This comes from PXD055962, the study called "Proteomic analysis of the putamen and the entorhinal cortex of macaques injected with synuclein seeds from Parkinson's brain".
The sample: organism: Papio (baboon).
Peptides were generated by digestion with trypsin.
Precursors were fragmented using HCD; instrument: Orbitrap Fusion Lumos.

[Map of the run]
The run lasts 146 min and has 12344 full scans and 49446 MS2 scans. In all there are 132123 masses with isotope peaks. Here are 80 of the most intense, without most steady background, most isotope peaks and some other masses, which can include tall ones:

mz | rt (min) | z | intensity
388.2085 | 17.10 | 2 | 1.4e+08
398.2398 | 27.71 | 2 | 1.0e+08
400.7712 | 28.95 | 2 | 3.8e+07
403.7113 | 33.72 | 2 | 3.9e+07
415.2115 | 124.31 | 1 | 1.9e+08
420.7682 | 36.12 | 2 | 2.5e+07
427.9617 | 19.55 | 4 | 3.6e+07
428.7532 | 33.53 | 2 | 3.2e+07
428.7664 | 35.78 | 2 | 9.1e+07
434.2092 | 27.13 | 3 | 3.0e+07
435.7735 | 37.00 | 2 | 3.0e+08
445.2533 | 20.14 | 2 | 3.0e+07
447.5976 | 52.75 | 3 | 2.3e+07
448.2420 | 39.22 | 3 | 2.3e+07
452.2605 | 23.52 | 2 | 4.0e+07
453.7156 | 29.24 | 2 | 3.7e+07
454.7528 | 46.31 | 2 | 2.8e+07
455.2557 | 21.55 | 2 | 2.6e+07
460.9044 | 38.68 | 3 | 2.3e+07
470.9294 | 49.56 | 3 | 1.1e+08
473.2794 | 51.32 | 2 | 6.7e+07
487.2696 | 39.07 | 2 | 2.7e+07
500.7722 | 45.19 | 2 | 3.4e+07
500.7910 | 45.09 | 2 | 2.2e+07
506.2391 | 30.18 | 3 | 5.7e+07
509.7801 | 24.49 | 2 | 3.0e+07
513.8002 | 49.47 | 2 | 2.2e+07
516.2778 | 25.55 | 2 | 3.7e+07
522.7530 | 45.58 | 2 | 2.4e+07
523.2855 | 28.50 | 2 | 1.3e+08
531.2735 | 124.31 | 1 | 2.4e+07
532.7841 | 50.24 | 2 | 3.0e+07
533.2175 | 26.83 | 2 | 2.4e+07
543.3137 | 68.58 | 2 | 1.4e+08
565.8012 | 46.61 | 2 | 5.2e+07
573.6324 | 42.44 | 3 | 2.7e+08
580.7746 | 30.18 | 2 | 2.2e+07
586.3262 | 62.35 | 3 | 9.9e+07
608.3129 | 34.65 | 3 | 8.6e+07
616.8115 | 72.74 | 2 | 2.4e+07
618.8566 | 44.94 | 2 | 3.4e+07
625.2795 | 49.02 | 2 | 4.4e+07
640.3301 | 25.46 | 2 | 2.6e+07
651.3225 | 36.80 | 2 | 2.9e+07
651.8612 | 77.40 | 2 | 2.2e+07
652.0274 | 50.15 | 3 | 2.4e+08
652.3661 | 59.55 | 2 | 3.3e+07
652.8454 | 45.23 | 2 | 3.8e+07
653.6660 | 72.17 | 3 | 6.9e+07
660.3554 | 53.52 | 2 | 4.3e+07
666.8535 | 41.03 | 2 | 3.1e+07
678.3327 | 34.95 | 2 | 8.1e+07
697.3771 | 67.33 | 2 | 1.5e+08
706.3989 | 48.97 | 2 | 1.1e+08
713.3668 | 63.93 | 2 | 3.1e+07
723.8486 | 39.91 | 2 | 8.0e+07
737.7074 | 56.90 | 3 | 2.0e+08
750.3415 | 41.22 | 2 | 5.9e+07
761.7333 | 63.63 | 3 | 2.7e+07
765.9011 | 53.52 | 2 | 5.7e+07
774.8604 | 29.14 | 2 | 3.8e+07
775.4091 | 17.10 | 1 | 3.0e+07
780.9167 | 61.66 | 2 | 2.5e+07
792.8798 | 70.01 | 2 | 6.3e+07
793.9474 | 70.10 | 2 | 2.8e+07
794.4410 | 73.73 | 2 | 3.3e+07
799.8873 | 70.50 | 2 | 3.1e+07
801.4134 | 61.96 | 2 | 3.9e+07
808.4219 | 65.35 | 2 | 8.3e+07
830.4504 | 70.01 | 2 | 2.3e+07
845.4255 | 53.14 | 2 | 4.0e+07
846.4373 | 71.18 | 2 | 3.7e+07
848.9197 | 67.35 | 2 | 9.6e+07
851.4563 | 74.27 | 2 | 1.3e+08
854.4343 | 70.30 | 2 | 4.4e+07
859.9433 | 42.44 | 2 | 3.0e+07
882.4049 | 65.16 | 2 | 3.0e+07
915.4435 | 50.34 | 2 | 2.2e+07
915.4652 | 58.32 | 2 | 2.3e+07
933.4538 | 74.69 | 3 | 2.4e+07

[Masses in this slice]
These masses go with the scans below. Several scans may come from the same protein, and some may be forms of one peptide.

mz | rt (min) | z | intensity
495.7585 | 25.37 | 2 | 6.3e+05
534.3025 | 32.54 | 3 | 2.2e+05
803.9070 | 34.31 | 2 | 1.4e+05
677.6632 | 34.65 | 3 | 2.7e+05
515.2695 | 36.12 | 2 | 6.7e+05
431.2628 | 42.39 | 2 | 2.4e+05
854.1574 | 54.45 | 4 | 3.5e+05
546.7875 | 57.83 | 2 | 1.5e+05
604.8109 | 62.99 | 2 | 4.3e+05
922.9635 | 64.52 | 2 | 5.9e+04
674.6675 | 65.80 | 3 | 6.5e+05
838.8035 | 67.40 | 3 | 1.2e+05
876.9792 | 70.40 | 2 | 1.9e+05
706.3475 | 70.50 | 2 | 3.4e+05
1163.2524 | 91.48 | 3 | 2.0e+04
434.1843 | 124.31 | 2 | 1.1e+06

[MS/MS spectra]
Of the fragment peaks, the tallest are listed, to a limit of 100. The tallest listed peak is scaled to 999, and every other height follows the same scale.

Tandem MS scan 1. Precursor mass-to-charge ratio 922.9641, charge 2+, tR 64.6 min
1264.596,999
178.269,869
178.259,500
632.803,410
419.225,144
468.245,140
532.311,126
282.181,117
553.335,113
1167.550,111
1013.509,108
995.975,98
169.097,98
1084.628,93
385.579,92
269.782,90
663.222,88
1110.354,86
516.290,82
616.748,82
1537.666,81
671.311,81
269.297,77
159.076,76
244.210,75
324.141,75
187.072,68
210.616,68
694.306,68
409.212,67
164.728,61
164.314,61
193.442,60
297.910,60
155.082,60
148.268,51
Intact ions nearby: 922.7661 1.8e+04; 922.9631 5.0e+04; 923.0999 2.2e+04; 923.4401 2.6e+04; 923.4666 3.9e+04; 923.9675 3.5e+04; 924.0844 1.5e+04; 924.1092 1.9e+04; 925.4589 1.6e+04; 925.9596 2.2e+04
Assignments:
1167.55 → y10
1264.60 → y11
632.80 → y11++
187.07 → b2
468.25 → b5
159.08 → a2
282.18 → internal IPA
Candidate sequences:
* GEIPALPPC[+57.0215]TFTGSEIR	probable
Source protein: Mitochondrial-processing peptidase subunit beta (PMPCB, A0A096MZL3, Papio anubis)

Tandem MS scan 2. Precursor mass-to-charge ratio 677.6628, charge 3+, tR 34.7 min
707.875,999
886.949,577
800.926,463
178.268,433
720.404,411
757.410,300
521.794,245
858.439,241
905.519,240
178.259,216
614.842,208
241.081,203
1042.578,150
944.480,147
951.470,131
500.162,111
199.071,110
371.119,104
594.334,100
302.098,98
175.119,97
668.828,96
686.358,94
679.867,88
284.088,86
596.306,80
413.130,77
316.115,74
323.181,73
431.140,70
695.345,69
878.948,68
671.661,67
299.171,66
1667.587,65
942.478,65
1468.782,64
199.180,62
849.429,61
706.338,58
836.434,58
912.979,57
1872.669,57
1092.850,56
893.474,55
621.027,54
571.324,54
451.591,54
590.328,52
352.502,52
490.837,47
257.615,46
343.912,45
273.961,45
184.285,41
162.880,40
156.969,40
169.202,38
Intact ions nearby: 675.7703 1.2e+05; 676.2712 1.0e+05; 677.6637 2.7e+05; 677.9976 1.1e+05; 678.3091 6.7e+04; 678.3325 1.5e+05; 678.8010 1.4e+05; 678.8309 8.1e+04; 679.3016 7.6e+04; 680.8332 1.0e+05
Assignments:
175.12 → y1
720.40 → y6
905.52 → y8
1042.58 → y9
521.79 → y9++
571.32 → y10++
614.84 → y11++
707.88 → y13++
757.41 → y14++
800.93 → y15++
858.44 → y16++
886.95 → y17++
951.47 → y18++
316.12 → b3
431.14 → b4
849.43 → y16-H2O++
241.08 → b2-H2O
413.13 → b4-H2O
500.16 → b5-H2O
671.66 → prec-H2O+++
284.09 → internal EGD-H2O
302.10 → internal EGD
323.18 → internal HGK
Candidate sequences:
* [+42.0106]-SEGDSVGESVHGKPSVVYR	secure
Source protein: Protein RER1 (RER1, A0A8I5NXM8, Papio anubis)

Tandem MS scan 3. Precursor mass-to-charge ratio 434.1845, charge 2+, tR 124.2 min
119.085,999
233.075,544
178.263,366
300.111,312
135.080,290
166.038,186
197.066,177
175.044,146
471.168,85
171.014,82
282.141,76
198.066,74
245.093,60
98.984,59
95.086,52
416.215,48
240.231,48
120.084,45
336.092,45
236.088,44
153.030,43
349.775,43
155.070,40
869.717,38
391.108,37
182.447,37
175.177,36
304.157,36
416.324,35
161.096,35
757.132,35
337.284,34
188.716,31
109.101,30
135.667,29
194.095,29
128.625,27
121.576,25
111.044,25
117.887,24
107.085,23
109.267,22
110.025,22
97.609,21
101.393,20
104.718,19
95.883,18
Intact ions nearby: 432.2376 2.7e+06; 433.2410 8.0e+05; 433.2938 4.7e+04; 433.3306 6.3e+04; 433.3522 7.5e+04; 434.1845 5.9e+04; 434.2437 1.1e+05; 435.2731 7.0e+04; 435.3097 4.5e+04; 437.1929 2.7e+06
Assignments:
304.16 → y2
Candidate sequences:
* SNM[+15.9949]QSER	uncertain
Source protein: RE1-silencing transcription factor (REST, A0A2I3LQD6, Papio anubis), if the peptide is right

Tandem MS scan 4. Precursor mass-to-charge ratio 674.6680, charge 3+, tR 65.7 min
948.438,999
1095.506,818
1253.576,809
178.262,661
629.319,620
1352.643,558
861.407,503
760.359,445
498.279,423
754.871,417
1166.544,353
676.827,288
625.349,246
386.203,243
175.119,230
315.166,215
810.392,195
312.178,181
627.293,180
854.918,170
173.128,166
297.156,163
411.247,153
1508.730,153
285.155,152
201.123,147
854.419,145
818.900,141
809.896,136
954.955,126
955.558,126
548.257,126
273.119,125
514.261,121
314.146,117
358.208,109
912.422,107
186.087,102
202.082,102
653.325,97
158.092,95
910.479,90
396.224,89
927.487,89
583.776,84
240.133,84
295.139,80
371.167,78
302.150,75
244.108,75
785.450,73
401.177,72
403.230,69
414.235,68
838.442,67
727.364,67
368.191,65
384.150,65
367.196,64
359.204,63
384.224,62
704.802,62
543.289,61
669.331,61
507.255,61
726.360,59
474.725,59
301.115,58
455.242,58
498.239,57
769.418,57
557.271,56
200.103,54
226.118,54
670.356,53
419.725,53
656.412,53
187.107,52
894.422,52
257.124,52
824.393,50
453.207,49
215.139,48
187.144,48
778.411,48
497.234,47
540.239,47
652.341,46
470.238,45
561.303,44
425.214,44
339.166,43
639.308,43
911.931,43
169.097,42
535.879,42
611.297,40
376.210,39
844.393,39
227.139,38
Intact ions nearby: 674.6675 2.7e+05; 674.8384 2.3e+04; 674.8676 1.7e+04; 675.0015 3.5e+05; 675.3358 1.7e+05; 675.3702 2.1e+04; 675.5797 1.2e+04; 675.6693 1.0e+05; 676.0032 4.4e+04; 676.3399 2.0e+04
Assignments:
175.12 → y1
312.18 → y2
411.25 → y3
498.28 → y4
629.32 → y5
760.36 → y6
861.41 → y7
948.44 → y8
474.73 → y8++
1095.51 → y9
548.26 → y9++
1166.54 → y10
583.78 → y10++
1253.58 → y11
627.29 → y11++
1352.64 → y12
676.83 → y12++
726.36 → y13++
1508.73 → y14
754.87 → y14++
818.90 → y15++
854.42 → y16++
954.96 → y18++
201.12 → b2
315.17 → b3
386.20 → b4
514.26 → b5
670.36 → b7
769.42 → b8
927.49 → b10
158.09 → y1-NH3
809.90 → y15-H2O++
810.39 → y15-NH3++
297.16 → b3-H2O
368.19 → b4-H2O
497.23 → b5-NH3
652.34 → b7-H2O
653.33 → b7-NH3
838.44 → b9-H2O
173.13 → a2
358.21 → a4
169.10 → internal VS-H2O
186.09 → internal NA
187.11 → internal VS
200.10 → internal AQ
202.08 → internal SN
257.12 → internal AQG
273.12 → internal SNA
285.16 → internal QGV
314.15 → internal NAQ
371.17 → internal NAQG
384.22 → internal QGVV
401.18 → internal SNAQ
854.92 → y16++ 13C
Candidate sequences:
* LSNAQGVVSAFSTMMSVHR	secure
Source protein: ATP synthase peripheral stalk subunit OSCP, mitochondrial (A0A096NJ86, Papio anubis)

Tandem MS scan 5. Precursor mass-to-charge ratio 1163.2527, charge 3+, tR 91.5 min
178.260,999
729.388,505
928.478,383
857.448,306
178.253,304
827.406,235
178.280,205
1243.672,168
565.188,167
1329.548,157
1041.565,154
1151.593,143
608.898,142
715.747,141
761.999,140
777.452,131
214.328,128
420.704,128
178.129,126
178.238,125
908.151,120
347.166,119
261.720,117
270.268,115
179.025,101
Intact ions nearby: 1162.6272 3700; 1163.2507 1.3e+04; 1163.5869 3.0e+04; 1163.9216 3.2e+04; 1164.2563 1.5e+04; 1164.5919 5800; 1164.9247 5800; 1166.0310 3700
Assignments:
729.39 → y6
857.45 → y7
928.48 → y8
1041.57 → y9
1243.67 → y11
1151.59 → b10
Candidate sequences:
* VLLPIQDQEDPEEFYVLSETTLAQPQSLER	uncertain
Source protein: UBX domain-containing protein 6 (UBXN6, A0A0A0MWB0, Papio anubis), if the peptide is right

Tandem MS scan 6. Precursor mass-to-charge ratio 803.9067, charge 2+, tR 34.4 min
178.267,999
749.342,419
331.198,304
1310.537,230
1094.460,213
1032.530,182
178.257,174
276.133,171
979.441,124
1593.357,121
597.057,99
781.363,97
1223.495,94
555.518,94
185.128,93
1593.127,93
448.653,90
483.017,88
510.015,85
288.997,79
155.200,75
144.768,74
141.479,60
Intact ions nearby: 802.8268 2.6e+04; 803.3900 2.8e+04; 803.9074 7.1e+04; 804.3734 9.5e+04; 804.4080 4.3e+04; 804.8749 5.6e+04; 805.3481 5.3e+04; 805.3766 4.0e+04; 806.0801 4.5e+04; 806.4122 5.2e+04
Assignments:
331.20 → y3
1032.53 → y11
276.13 → b2
Candidate sequences:
* FQEAVGQTGATSVPSK	uncertain
Source protein: Tyrosine-protein phosphatase non-receptor type 23 (PTPN23, A0A096N5P7, Papio anubis), if the peptide is right

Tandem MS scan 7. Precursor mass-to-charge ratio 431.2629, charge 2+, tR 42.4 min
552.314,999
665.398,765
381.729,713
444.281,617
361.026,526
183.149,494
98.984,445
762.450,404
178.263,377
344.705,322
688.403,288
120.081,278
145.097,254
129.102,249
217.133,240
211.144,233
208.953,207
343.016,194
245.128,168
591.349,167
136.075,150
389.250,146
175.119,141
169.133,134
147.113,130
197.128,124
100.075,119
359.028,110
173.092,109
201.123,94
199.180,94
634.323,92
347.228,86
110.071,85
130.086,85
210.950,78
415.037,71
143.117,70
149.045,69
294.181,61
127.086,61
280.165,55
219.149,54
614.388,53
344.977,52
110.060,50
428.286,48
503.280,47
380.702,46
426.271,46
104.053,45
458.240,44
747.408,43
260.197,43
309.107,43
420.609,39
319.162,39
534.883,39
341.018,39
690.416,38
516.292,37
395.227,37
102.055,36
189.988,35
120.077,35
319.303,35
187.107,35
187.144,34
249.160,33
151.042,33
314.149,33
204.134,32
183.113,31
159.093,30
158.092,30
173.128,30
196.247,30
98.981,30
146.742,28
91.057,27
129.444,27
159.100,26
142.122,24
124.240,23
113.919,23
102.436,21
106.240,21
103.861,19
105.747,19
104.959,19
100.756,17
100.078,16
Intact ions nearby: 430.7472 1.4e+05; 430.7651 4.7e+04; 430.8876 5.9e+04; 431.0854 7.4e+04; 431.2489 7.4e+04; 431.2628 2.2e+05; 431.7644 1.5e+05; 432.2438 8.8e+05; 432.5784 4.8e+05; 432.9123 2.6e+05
Assignments:
175.12 → y1
389.25 → y3
552.31 → y4
665.40 → y5
762.45 → y6
381.73 → y6++
197.13 → b2
158.09 → y1-NH3
169.13 → a2
136.08 → imm. Y
Candidate sequences:
* VPLYTLR	secure
Source protein: U8 snoRNA-decapping enzyme (NUDT16, A0A096MTN4, Papio anubis)

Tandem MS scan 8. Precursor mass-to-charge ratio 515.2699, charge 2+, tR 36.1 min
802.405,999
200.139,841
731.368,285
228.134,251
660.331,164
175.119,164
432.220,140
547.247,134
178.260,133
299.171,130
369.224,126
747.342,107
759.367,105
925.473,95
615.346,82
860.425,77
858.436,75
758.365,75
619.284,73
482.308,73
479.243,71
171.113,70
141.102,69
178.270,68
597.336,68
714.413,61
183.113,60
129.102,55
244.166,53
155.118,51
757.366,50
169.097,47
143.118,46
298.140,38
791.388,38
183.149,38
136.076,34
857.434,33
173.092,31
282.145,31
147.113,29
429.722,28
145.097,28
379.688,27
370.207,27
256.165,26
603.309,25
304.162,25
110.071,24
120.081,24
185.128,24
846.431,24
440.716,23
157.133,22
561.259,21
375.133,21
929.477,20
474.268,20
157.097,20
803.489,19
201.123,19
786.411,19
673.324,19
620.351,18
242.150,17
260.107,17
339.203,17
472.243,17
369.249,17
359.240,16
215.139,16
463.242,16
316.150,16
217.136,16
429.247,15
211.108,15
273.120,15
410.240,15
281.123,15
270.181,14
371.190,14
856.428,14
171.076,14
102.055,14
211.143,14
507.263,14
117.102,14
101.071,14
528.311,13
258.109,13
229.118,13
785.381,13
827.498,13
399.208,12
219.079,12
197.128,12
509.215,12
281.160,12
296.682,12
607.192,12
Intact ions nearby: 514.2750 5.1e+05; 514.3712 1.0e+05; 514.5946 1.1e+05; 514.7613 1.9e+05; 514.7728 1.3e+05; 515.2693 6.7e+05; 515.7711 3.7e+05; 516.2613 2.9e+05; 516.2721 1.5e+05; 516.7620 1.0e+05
Assignments:
175.12 → y1
432.22 → y4
547.25 → y5
660.33 → y6
731.37 → y7
802.41 → y8
228.13 → b2
299.17 → b3
370.21 → b4
273.12 → y2-NH3
785.38 → y8-NH3
211.11 → b2-NH3
281.16 → b3-H2O
282.15 → b3-NH3
200.14 → a2
157.13 → internal IA-CO
185.13 → internal IA
201.12 → internal LD-CO
229.12 → internal LD
256.17 → internal IAA
258.11 → internal DAA
369.25 → internal IAAL
371.19 → internal AALD
Candidate sequences:
* NIAALDAADR	secure
Source protein: CDP-diacylglycerol--inositol 3-phosphatidyltransferase (CDIPT, A0A2I3MT01, Papio anubis)
Probable co-eluting peptide: APIQWEER [z=2] - b2 169.10, y2 304.16, b4 410.24, y4 619.28, y5 747.34, y6 860.43

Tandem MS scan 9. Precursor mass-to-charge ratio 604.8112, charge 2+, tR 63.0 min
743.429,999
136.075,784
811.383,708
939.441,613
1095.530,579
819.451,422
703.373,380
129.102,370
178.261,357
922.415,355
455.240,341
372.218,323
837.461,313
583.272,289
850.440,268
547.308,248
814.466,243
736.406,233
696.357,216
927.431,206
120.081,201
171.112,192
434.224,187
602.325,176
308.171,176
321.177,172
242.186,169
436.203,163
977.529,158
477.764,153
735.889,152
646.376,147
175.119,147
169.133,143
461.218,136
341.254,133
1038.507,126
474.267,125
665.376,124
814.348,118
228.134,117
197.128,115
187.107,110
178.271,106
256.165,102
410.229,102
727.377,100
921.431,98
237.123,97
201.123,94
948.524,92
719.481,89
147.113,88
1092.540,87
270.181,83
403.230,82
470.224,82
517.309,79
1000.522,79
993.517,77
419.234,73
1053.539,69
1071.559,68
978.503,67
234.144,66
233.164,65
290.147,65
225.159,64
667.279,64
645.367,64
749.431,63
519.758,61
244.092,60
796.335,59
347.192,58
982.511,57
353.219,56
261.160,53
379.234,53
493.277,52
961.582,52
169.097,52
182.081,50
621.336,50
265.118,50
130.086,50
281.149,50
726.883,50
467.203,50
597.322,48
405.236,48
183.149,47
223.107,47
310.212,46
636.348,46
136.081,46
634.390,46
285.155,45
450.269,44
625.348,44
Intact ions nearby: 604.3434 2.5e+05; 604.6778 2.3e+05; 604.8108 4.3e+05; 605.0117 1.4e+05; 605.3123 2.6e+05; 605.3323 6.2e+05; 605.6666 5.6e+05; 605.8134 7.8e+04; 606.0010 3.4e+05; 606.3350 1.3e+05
Assignments:
147.11 → y1
234.14 → y2
321.18 → y3
436.20 → y4
583.27 → y5
696.36 → y6
811.38 → y7
939.44 → y8
470.22 → y8++
1038.51 → y9
519.76 → y9++
1095.53 → y10
171.11 → b2
270.18 → b3
129.10 → y1-H2O
130.09 → y1-NH3
921.43 → y8-H2O
922.42 → y8-NH3
461.22 → y8-H2O++
242.19 → a3
285.16 → internal GVQ
120.08 → imm. F
Candidate sequences:
* LGVQDLFDSSK	secure
Source protein: Serpin family B member 1 (SERPINB1, A0A2I3MTL8, Papio anubis)
Probable co-eluting peptide: LKVPPAINQFTQALDR [z=3] - y1 175.12, y2 290.15, b3 341.25, y3 403.23, y4 474.27, y5 602.33, y6 703.37, b7 719.48, y7 850.44, b9 961.58, y8 978.50, y9 1092.54

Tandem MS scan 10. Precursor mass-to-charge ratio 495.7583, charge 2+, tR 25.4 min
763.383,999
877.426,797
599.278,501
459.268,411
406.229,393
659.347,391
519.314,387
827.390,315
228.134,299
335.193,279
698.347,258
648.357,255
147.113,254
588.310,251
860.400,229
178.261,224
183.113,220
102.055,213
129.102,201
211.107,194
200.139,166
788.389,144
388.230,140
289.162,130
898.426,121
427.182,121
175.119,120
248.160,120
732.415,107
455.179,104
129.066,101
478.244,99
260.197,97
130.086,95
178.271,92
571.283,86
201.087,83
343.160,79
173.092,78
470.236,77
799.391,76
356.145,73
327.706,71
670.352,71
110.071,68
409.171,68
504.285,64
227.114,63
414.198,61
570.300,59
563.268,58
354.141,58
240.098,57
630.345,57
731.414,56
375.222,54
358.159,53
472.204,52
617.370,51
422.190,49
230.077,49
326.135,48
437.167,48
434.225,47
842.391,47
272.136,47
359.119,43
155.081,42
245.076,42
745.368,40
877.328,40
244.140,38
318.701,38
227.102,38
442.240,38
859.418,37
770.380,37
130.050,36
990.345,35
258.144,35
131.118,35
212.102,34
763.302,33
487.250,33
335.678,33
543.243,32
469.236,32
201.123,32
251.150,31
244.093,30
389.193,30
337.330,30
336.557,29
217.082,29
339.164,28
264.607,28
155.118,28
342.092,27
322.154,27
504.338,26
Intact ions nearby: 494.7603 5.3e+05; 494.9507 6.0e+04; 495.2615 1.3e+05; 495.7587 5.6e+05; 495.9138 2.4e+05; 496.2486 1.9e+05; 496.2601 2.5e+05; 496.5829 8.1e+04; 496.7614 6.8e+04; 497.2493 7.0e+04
Assignments:
147.11 → y1
248.16 → y2
335.19 → y3
406.23 → y4
519.31 → y5
648.36 → y6
763.38 → y7
877.43 → y8
228.13 → b2
343.16 → b3
472.20 → b4
129.10 → y1-H2O
130.09 → y1-NH3
630.35 → y6-H2O
745.37 → y7-H2O
859.42 → y8-H2O
860.40 → y8-NH3
211.11 → b2-NH3
326.14 → b3-NH3
455.18 → b4-NH3
200.14 → a2
487.25 → prec-NH3++
217.08 → internal DE-CO
230.08 → internal ND
245.08 → internal DE
358.16 → internal DEL
359.12 → internal NDE
102.06 → imm. E
Candidate sequences:
* LNDELASTK	secure
Source protein: B-cell receptor-associated protein (BCAP31, A0A096MR05, Papio anubis)

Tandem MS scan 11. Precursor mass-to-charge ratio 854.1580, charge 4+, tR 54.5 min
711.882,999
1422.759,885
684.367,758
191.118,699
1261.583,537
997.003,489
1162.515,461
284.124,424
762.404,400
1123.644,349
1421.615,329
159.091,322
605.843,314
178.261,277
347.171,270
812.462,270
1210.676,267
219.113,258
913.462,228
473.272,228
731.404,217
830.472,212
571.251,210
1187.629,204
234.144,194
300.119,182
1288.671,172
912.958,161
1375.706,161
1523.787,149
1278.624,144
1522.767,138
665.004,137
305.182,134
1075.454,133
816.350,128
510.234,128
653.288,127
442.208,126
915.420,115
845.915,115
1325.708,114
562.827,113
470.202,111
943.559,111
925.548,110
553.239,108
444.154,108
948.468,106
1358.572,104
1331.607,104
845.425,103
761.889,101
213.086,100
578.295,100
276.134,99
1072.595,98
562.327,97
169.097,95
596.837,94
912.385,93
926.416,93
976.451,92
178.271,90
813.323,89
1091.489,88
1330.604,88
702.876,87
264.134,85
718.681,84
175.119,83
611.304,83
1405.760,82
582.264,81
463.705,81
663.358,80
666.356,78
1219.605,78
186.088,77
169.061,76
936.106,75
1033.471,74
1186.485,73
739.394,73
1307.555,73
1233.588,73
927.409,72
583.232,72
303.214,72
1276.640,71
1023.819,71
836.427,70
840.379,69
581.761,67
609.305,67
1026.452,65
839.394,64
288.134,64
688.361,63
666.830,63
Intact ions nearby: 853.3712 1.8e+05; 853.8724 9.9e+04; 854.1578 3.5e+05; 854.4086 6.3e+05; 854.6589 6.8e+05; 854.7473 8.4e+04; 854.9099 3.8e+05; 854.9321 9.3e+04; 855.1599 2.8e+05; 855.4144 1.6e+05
Assignments:
234.14 → y2
305.18 → y3
473.27 → y5
684.37 → y7
812.46 → y8
925.55 → y9
1123.64 → y11
562.33 → y11++
1210.68 → y12
605.84 → y12++
1325.71 → y13
663.36 → y13++
1422.76 → y14
711.88 → y14++
762.40 → y15++
912.96 → y17++
997.00 → y19++
665.00 → y19+++
219.11 → b2
347.17 → b3
510.23 → b4
609.31 → b5
839.39 → b7
976.45 → b8
1033.47 → b9
1162.52 → b10
581.76 → b10++
1261.58 → b11
1421.62 → b12
666.36 → y7-H2O
596.84 → y12-H2O++
702.88 → y14-H2O++
191.12 → a2
1233.59 → a11
169.10 → internal PA
213.09 → internal PD
276.13 → internal FQ
284.12 → internal PAD
288.13 → internal WT
300.12 → internal PDS
444.15 → internal C[+57.0215]PAD
470.20 → internal PADW
571.25 → internal PADWT
611.30 → internal PDSPTI
159.09 → imm. W
562.83 → y11++ 13C
582.26 → b10++ 13C
913.46 → y17++ 13C
Candidate sequences:
* AFQYVETHGEVC[+57.0215]PADWTPDSPTIKPNPAASK	secure
Source protein: Thioredoxin-dependent peroxide reductase, mitochondrial (PRDX3, A0A8I5N6R9, Papio anubis)
Probable co-eluting peptide: GQFSTDELVAEVEKR [z=2] - y1 175.12, b2 186.09, y2 303.21, y6 731.40, y7 830.47, y8 943.56, y9 1072.60, y10 1187.63, y11 1288.67, y12 1375.71, y13 1522.77

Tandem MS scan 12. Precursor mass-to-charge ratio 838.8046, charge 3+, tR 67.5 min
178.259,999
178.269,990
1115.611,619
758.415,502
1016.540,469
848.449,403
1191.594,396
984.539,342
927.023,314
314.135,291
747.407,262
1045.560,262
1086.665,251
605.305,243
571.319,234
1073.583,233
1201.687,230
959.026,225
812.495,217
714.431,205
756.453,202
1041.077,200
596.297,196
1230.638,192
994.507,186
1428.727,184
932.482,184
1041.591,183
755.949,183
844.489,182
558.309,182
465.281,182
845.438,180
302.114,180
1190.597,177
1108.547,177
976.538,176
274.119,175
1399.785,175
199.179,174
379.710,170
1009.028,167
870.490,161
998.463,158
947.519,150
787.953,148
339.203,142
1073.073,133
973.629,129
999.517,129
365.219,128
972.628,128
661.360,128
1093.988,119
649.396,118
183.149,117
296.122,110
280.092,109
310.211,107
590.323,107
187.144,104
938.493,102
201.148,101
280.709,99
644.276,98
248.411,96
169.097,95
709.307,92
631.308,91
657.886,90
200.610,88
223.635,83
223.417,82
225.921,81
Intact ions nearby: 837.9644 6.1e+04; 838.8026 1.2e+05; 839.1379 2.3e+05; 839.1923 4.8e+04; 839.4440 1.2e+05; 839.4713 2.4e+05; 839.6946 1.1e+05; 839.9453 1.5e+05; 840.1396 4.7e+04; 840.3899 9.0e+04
Assignments:
365.22 → y3
747.41 → y7
848.45 → y8
947.52 → y9
1115.61 → y11
558.31 → y11++
1230.64 → y12
1428.73 → y14
339.20 → b4
972.63 → b10
1086.67 → b11
1399.79 → b14
973.63 → b10 13C
Candidate sequences:
* GAPLVKPLPVNPTDPAVTGPDIFAK	probable
Source protein: Tyrosine-protein phosphatase non-receptor type 23 (PTPN23, A0A096N5P7, Papio anubis)

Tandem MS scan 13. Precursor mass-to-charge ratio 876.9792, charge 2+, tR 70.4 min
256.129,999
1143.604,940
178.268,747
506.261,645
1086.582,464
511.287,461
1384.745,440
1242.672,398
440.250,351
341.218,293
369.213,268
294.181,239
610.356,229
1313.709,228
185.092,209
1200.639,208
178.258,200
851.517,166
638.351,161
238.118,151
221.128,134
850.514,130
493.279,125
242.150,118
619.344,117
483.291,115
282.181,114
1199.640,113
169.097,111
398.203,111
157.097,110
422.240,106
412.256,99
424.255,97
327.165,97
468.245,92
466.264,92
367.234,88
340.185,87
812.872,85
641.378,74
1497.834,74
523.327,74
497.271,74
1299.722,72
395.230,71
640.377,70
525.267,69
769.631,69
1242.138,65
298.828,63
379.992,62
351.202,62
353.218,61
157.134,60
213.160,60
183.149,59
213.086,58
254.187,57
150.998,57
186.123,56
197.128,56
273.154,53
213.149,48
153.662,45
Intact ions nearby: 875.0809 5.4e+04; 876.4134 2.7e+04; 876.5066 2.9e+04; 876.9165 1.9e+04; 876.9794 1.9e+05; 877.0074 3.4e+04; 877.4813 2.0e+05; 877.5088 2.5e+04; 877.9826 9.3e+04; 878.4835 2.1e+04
Assignments:
294.18 → y2
506.26 → y4
619.34 → y5
1086.58 → y9
1143.60 → y10
1242.67 → y11
1313.71 → y12
1384.75 → y13
1497.83 → y14
185.09 → b2
256.13 → b3
369.21 → b4
440.25 → b5
511.29 → b6
610.36 → b7
238.12 → b3-H2O
351.20 → b4-H2O
422.24 → b5-H2O
493.28 → b6-H2O
157.10 → a2
341.22 → a4
412.26 → a5
483.29 → a6
169.10 → internal PA
213.09 → internal PD
242.15 → internal QL
282.18 → internal PAI
340.19 → internal PIE
353.22 → internal PAIA
367.23 → internal VGPI
424.26 → internal PAIAA
468.25 → internal PIEQ
523.33 → internal PAIAAV
Candidate sequences:
* SPAIAAVGPIEQLPDFK	secure
Source protein: Mitochondrial-processing peptidase subunit beta (PMPCB, A0A096MZL3, Papio anubis)

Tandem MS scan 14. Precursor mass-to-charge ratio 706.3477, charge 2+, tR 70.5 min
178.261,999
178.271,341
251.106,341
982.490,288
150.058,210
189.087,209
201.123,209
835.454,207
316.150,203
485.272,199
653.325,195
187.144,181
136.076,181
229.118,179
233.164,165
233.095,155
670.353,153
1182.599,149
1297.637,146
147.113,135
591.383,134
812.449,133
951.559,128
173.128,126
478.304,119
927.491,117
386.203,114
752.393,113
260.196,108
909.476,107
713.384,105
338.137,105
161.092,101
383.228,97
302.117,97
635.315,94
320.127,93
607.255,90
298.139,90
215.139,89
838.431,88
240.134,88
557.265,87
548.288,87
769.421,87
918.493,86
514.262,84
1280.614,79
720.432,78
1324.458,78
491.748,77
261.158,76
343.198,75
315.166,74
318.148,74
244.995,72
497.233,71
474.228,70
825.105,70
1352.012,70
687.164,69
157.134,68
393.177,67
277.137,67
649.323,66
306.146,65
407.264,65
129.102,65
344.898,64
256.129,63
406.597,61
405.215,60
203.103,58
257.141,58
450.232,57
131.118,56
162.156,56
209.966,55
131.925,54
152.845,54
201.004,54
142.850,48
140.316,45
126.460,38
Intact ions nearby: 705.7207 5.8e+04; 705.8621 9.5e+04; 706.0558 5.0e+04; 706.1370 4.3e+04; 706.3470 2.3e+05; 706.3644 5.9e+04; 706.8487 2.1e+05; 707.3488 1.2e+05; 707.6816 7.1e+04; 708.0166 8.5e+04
Relative to scan 4, the neutral mass is about 610.30 Da lighter. Shared peaks include that scan's b2, b3, b4, b5, b7, b8 and b10. Moved by the same mass: that scan's y6 to 150.06 (y1 here), y7 to 251.11 (y2 here), y8 to 338.14 (y3 here).
Assignments:
150.06 → y1
251.11 → y2
338.14 → y3
201.12 → b2
315.17 → b3
386.20 → b4
514.26 → b5
670.35 → b7
769.42 → b8
927.49 → b10
233.10 → y2-H2O
320.13 → y3-H2O
298.14 → b3-NH3
497.23 → b5-NH3
653.33 → b7-NH3
752.39 → b8-NH3
909.48 → b10-H2O
173.13 → a2
306.15 → internal SAF
343.20 → internal GVVS
393.18 → internal SAFS
405.22 → internal VSAF
Candidate sequences:
* LSNAQGVVSAFSTM	secure
Source protein: ATP synthase peripheral stalk subunit OSCP, mitochondrial (A0A096NJ86, Papio anubis)

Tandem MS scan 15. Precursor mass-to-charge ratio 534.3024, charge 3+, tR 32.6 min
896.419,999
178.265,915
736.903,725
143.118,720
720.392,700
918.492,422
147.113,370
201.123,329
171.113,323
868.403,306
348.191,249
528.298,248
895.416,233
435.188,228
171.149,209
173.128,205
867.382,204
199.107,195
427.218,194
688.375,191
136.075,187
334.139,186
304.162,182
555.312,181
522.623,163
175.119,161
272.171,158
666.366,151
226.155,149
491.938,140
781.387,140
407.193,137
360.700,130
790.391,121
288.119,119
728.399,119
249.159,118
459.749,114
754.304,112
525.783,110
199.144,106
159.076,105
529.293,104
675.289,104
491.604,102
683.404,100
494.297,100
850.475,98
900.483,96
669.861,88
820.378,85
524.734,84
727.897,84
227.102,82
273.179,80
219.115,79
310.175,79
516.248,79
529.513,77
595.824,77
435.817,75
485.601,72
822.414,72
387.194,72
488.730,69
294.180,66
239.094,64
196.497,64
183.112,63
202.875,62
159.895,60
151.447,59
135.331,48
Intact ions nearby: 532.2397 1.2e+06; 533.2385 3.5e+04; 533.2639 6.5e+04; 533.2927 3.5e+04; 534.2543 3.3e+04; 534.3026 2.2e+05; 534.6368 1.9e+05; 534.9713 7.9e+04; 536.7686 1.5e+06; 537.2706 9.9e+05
Assignments:
147.11 → y1
494.30 → y4
720.39 → y6
360.70 → y6++
918.49 → y8
459.75 → y8++
688.38 → y12++
736.90 → y13++
491.60 → y13+++
226.16 → b2
555.31 → b5
683.40 → b6
727.90 → b13++
900.48 → y8-H2O
310.18 → b3-NH3
595.82 → b11-H2O++
528.30 → prec-H2O+++
348.19 → internal TFV
427.22 → internal PTLD
491.94 → y13+++ 13C
728.40 → b13++ 13C
Candidate sequences:
* KPTLDKPTPETFVK	secure
Source protein: Very-long-chain 3-oxoacyl-CoA reductase (HSD17B12, A0A096N4Y8, Papio anubis)

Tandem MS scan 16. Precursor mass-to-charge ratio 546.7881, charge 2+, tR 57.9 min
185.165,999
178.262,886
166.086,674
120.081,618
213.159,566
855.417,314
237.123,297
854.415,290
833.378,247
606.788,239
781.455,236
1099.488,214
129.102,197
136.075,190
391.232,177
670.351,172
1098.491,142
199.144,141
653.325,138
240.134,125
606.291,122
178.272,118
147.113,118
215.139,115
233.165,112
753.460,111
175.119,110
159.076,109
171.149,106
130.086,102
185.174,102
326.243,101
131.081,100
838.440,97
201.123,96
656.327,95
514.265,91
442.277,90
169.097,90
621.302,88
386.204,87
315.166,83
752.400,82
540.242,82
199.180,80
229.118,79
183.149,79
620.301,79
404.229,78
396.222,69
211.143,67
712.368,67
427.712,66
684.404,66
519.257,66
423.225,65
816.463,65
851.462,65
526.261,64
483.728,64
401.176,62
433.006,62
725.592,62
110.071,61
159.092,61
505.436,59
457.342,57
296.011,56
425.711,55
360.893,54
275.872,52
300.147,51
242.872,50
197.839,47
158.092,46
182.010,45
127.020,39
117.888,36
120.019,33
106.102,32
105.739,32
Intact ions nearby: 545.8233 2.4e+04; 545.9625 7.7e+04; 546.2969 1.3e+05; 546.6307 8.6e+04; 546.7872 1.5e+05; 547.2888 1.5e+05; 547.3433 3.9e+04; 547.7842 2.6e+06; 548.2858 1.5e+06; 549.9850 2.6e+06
Against scan 14, the neutral mass is about 319.12 Da lighter. Recurring here: that scan's b2, b3, b4, b5 and b7.
Assignments:
166.09 → y1
237.12 → y2
423.23 → y4
201.12 → b2
315.17 → b3
386.20 → b4
514.27 → b5
670.35 → b7
653.33 → b7-NH3
752.40 → b8-NH3
838.44 → b9-H2O
401.18 → internal SNAQ
120.08 → imm. F
Candidate sequences:
* LSNAQGVVSAF	secure
Source protein: ATP synthase peripheral stalk subunit OSCP, mitochondrial (A0A096NJ86, Papio anubis)

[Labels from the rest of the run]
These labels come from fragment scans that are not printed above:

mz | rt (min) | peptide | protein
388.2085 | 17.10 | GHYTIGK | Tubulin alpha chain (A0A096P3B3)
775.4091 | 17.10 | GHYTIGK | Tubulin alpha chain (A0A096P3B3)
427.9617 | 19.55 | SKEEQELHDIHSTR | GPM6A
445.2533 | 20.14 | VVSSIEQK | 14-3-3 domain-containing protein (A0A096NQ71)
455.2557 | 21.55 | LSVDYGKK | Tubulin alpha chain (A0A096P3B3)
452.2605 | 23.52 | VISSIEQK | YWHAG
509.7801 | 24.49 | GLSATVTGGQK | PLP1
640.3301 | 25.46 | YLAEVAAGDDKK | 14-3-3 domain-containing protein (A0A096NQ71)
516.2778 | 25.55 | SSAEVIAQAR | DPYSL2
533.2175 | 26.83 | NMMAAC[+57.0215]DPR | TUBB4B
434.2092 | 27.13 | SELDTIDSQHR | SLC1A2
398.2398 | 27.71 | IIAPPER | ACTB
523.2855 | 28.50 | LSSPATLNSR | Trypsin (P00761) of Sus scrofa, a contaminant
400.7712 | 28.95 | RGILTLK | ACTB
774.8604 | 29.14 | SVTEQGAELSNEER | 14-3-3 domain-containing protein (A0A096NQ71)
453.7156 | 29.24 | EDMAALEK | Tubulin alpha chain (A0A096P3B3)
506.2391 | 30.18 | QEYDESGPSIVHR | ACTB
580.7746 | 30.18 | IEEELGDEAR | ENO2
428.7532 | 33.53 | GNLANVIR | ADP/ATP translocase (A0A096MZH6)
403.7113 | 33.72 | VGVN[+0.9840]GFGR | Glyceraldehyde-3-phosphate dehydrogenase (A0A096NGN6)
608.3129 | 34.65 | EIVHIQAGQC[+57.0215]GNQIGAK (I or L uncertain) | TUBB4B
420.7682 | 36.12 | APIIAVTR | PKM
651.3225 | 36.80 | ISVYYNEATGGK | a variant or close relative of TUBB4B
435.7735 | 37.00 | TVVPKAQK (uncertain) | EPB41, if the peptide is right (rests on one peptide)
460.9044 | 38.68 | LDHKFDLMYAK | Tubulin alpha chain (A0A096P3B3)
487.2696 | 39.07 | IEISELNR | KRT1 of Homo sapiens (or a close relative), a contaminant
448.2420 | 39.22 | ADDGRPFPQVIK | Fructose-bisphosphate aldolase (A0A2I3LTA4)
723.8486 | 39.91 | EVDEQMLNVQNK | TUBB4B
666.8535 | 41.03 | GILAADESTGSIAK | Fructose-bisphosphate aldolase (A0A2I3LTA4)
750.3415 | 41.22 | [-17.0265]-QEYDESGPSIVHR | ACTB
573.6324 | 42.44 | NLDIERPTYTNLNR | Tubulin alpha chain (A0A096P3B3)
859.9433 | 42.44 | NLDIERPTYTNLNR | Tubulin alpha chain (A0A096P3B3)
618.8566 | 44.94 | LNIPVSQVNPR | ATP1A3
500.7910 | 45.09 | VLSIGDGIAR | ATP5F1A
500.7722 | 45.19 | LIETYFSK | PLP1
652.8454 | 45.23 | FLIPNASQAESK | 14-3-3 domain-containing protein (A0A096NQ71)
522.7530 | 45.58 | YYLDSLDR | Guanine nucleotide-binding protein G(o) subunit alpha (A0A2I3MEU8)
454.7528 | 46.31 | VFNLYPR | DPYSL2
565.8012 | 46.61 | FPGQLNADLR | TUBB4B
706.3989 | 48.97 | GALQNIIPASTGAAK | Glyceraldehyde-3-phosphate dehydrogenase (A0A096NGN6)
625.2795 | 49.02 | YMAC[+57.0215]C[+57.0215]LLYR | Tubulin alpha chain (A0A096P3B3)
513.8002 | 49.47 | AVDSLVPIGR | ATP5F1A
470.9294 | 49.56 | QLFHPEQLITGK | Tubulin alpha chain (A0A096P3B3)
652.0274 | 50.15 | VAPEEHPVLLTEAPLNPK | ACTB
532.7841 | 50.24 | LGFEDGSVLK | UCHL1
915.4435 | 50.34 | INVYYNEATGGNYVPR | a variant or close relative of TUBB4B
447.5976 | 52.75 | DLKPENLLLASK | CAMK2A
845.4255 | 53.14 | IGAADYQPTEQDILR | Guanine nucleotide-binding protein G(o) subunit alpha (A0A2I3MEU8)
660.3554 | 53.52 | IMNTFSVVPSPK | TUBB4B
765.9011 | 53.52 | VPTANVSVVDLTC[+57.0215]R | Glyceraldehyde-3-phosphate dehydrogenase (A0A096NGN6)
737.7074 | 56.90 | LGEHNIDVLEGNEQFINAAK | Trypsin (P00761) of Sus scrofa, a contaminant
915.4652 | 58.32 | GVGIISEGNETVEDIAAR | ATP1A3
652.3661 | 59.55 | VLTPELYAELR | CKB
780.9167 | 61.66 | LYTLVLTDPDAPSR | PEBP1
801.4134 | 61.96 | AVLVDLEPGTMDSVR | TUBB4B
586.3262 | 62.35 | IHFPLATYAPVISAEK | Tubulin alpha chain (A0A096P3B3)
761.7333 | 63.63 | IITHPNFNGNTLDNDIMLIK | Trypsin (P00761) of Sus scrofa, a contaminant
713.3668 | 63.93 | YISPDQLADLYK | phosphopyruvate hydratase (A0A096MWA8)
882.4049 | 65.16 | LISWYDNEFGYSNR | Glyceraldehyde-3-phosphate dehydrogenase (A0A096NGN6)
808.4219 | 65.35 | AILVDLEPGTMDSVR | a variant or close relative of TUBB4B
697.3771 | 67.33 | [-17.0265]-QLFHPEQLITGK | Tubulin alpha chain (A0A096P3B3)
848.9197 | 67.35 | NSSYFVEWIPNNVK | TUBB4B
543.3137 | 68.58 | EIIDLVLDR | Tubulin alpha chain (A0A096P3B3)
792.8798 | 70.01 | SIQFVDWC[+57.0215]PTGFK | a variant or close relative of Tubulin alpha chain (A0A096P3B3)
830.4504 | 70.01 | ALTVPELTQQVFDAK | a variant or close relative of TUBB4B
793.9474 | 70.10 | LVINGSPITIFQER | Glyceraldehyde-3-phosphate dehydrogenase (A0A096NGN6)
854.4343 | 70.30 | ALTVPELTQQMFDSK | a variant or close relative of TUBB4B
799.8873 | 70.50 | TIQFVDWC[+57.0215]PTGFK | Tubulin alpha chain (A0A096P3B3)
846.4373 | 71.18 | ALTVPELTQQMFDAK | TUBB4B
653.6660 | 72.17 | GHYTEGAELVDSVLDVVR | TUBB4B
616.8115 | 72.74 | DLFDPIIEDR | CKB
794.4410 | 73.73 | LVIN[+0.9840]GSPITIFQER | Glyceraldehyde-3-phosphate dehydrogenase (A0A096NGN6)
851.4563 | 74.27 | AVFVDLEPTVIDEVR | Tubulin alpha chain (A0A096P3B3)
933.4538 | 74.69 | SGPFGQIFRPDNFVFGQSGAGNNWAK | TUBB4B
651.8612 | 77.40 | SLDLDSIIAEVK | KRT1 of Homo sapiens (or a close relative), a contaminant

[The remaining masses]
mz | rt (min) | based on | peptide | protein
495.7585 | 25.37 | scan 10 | LNDELASTK | BCAP31
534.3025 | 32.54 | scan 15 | KPTLDKPTPETFVK | HSD17B12
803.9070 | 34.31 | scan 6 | FQEAVGQTGATSVPSK (uncertain) | PTPN23, if the peptide is right
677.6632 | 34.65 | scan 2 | [+42.0106]-SEGDSVGESVHGKPSVVYR | RER1
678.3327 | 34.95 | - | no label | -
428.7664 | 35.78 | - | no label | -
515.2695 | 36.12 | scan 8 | NIAALDAADR | CDIPT
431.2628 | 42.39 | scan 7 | VPLYTLR | NUDT16
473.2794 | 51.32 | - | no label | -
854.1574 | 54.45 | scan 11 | AFQYVETHGEVC[+57.0215]PADWTPDSPTIKPNPAASK | PRDX3
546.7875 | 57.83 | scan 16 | LSNAQGVVSAF | ATP synthase peripheral stalk subunit OSCP, mitochondrial (A0A096NJ86)
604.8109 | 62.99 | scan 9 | LGVQDLFDSSK | SERPINB1
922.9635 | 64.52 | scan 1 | GEIPALPPC[+57.0215]TFTGSEIR | PMPCB
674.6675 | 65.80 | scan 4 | LSNAQGVVSAFSTMMSVHR | ATP synthase peripheral stalk subunit OSCP, mitochondrial (A0A096NJ86)
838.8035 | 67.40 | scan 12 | GAPLVKPLPVNPTDPAVTGPDIFAK | PTPN23
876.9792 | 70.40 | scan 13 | SPAIAAVGPIEQLPDFK | PMPCB
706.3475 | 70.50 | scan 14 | LSNAQGVVSAFSTM | ATP synthase peripheral stalk subunit OSCP, mitochondrial (A0A096NJ86)
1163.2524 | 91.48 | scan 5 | VLLPIQDQEDPEEFYVLSETTLAQPQSLER (uncertain) | UBXN6, if the peptide is right
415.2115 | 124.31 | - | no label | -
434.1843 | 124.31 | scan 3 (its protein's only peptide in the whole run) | SNM[+15.9949]QSER (uncertain) | REST, if the peptide is right (rests on one peptide)
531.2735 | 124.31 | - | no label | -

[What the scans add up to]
- Scans 1 and 13: 2 peptides of Mitochondrial-processing peptidase subunit beta (PMPCB, A0A096MZL3, Papio anubis). These scans cover residues 270-286 and 463-479 of its 490 residues.
- Scans 4, 14 and 16: 3 peptides of ATP synthase peripheral stalk subunit OSCP, mitochondrial (A0A096NJ86, Papio anubis). These scans cover residues 118-136 of its 213 residues.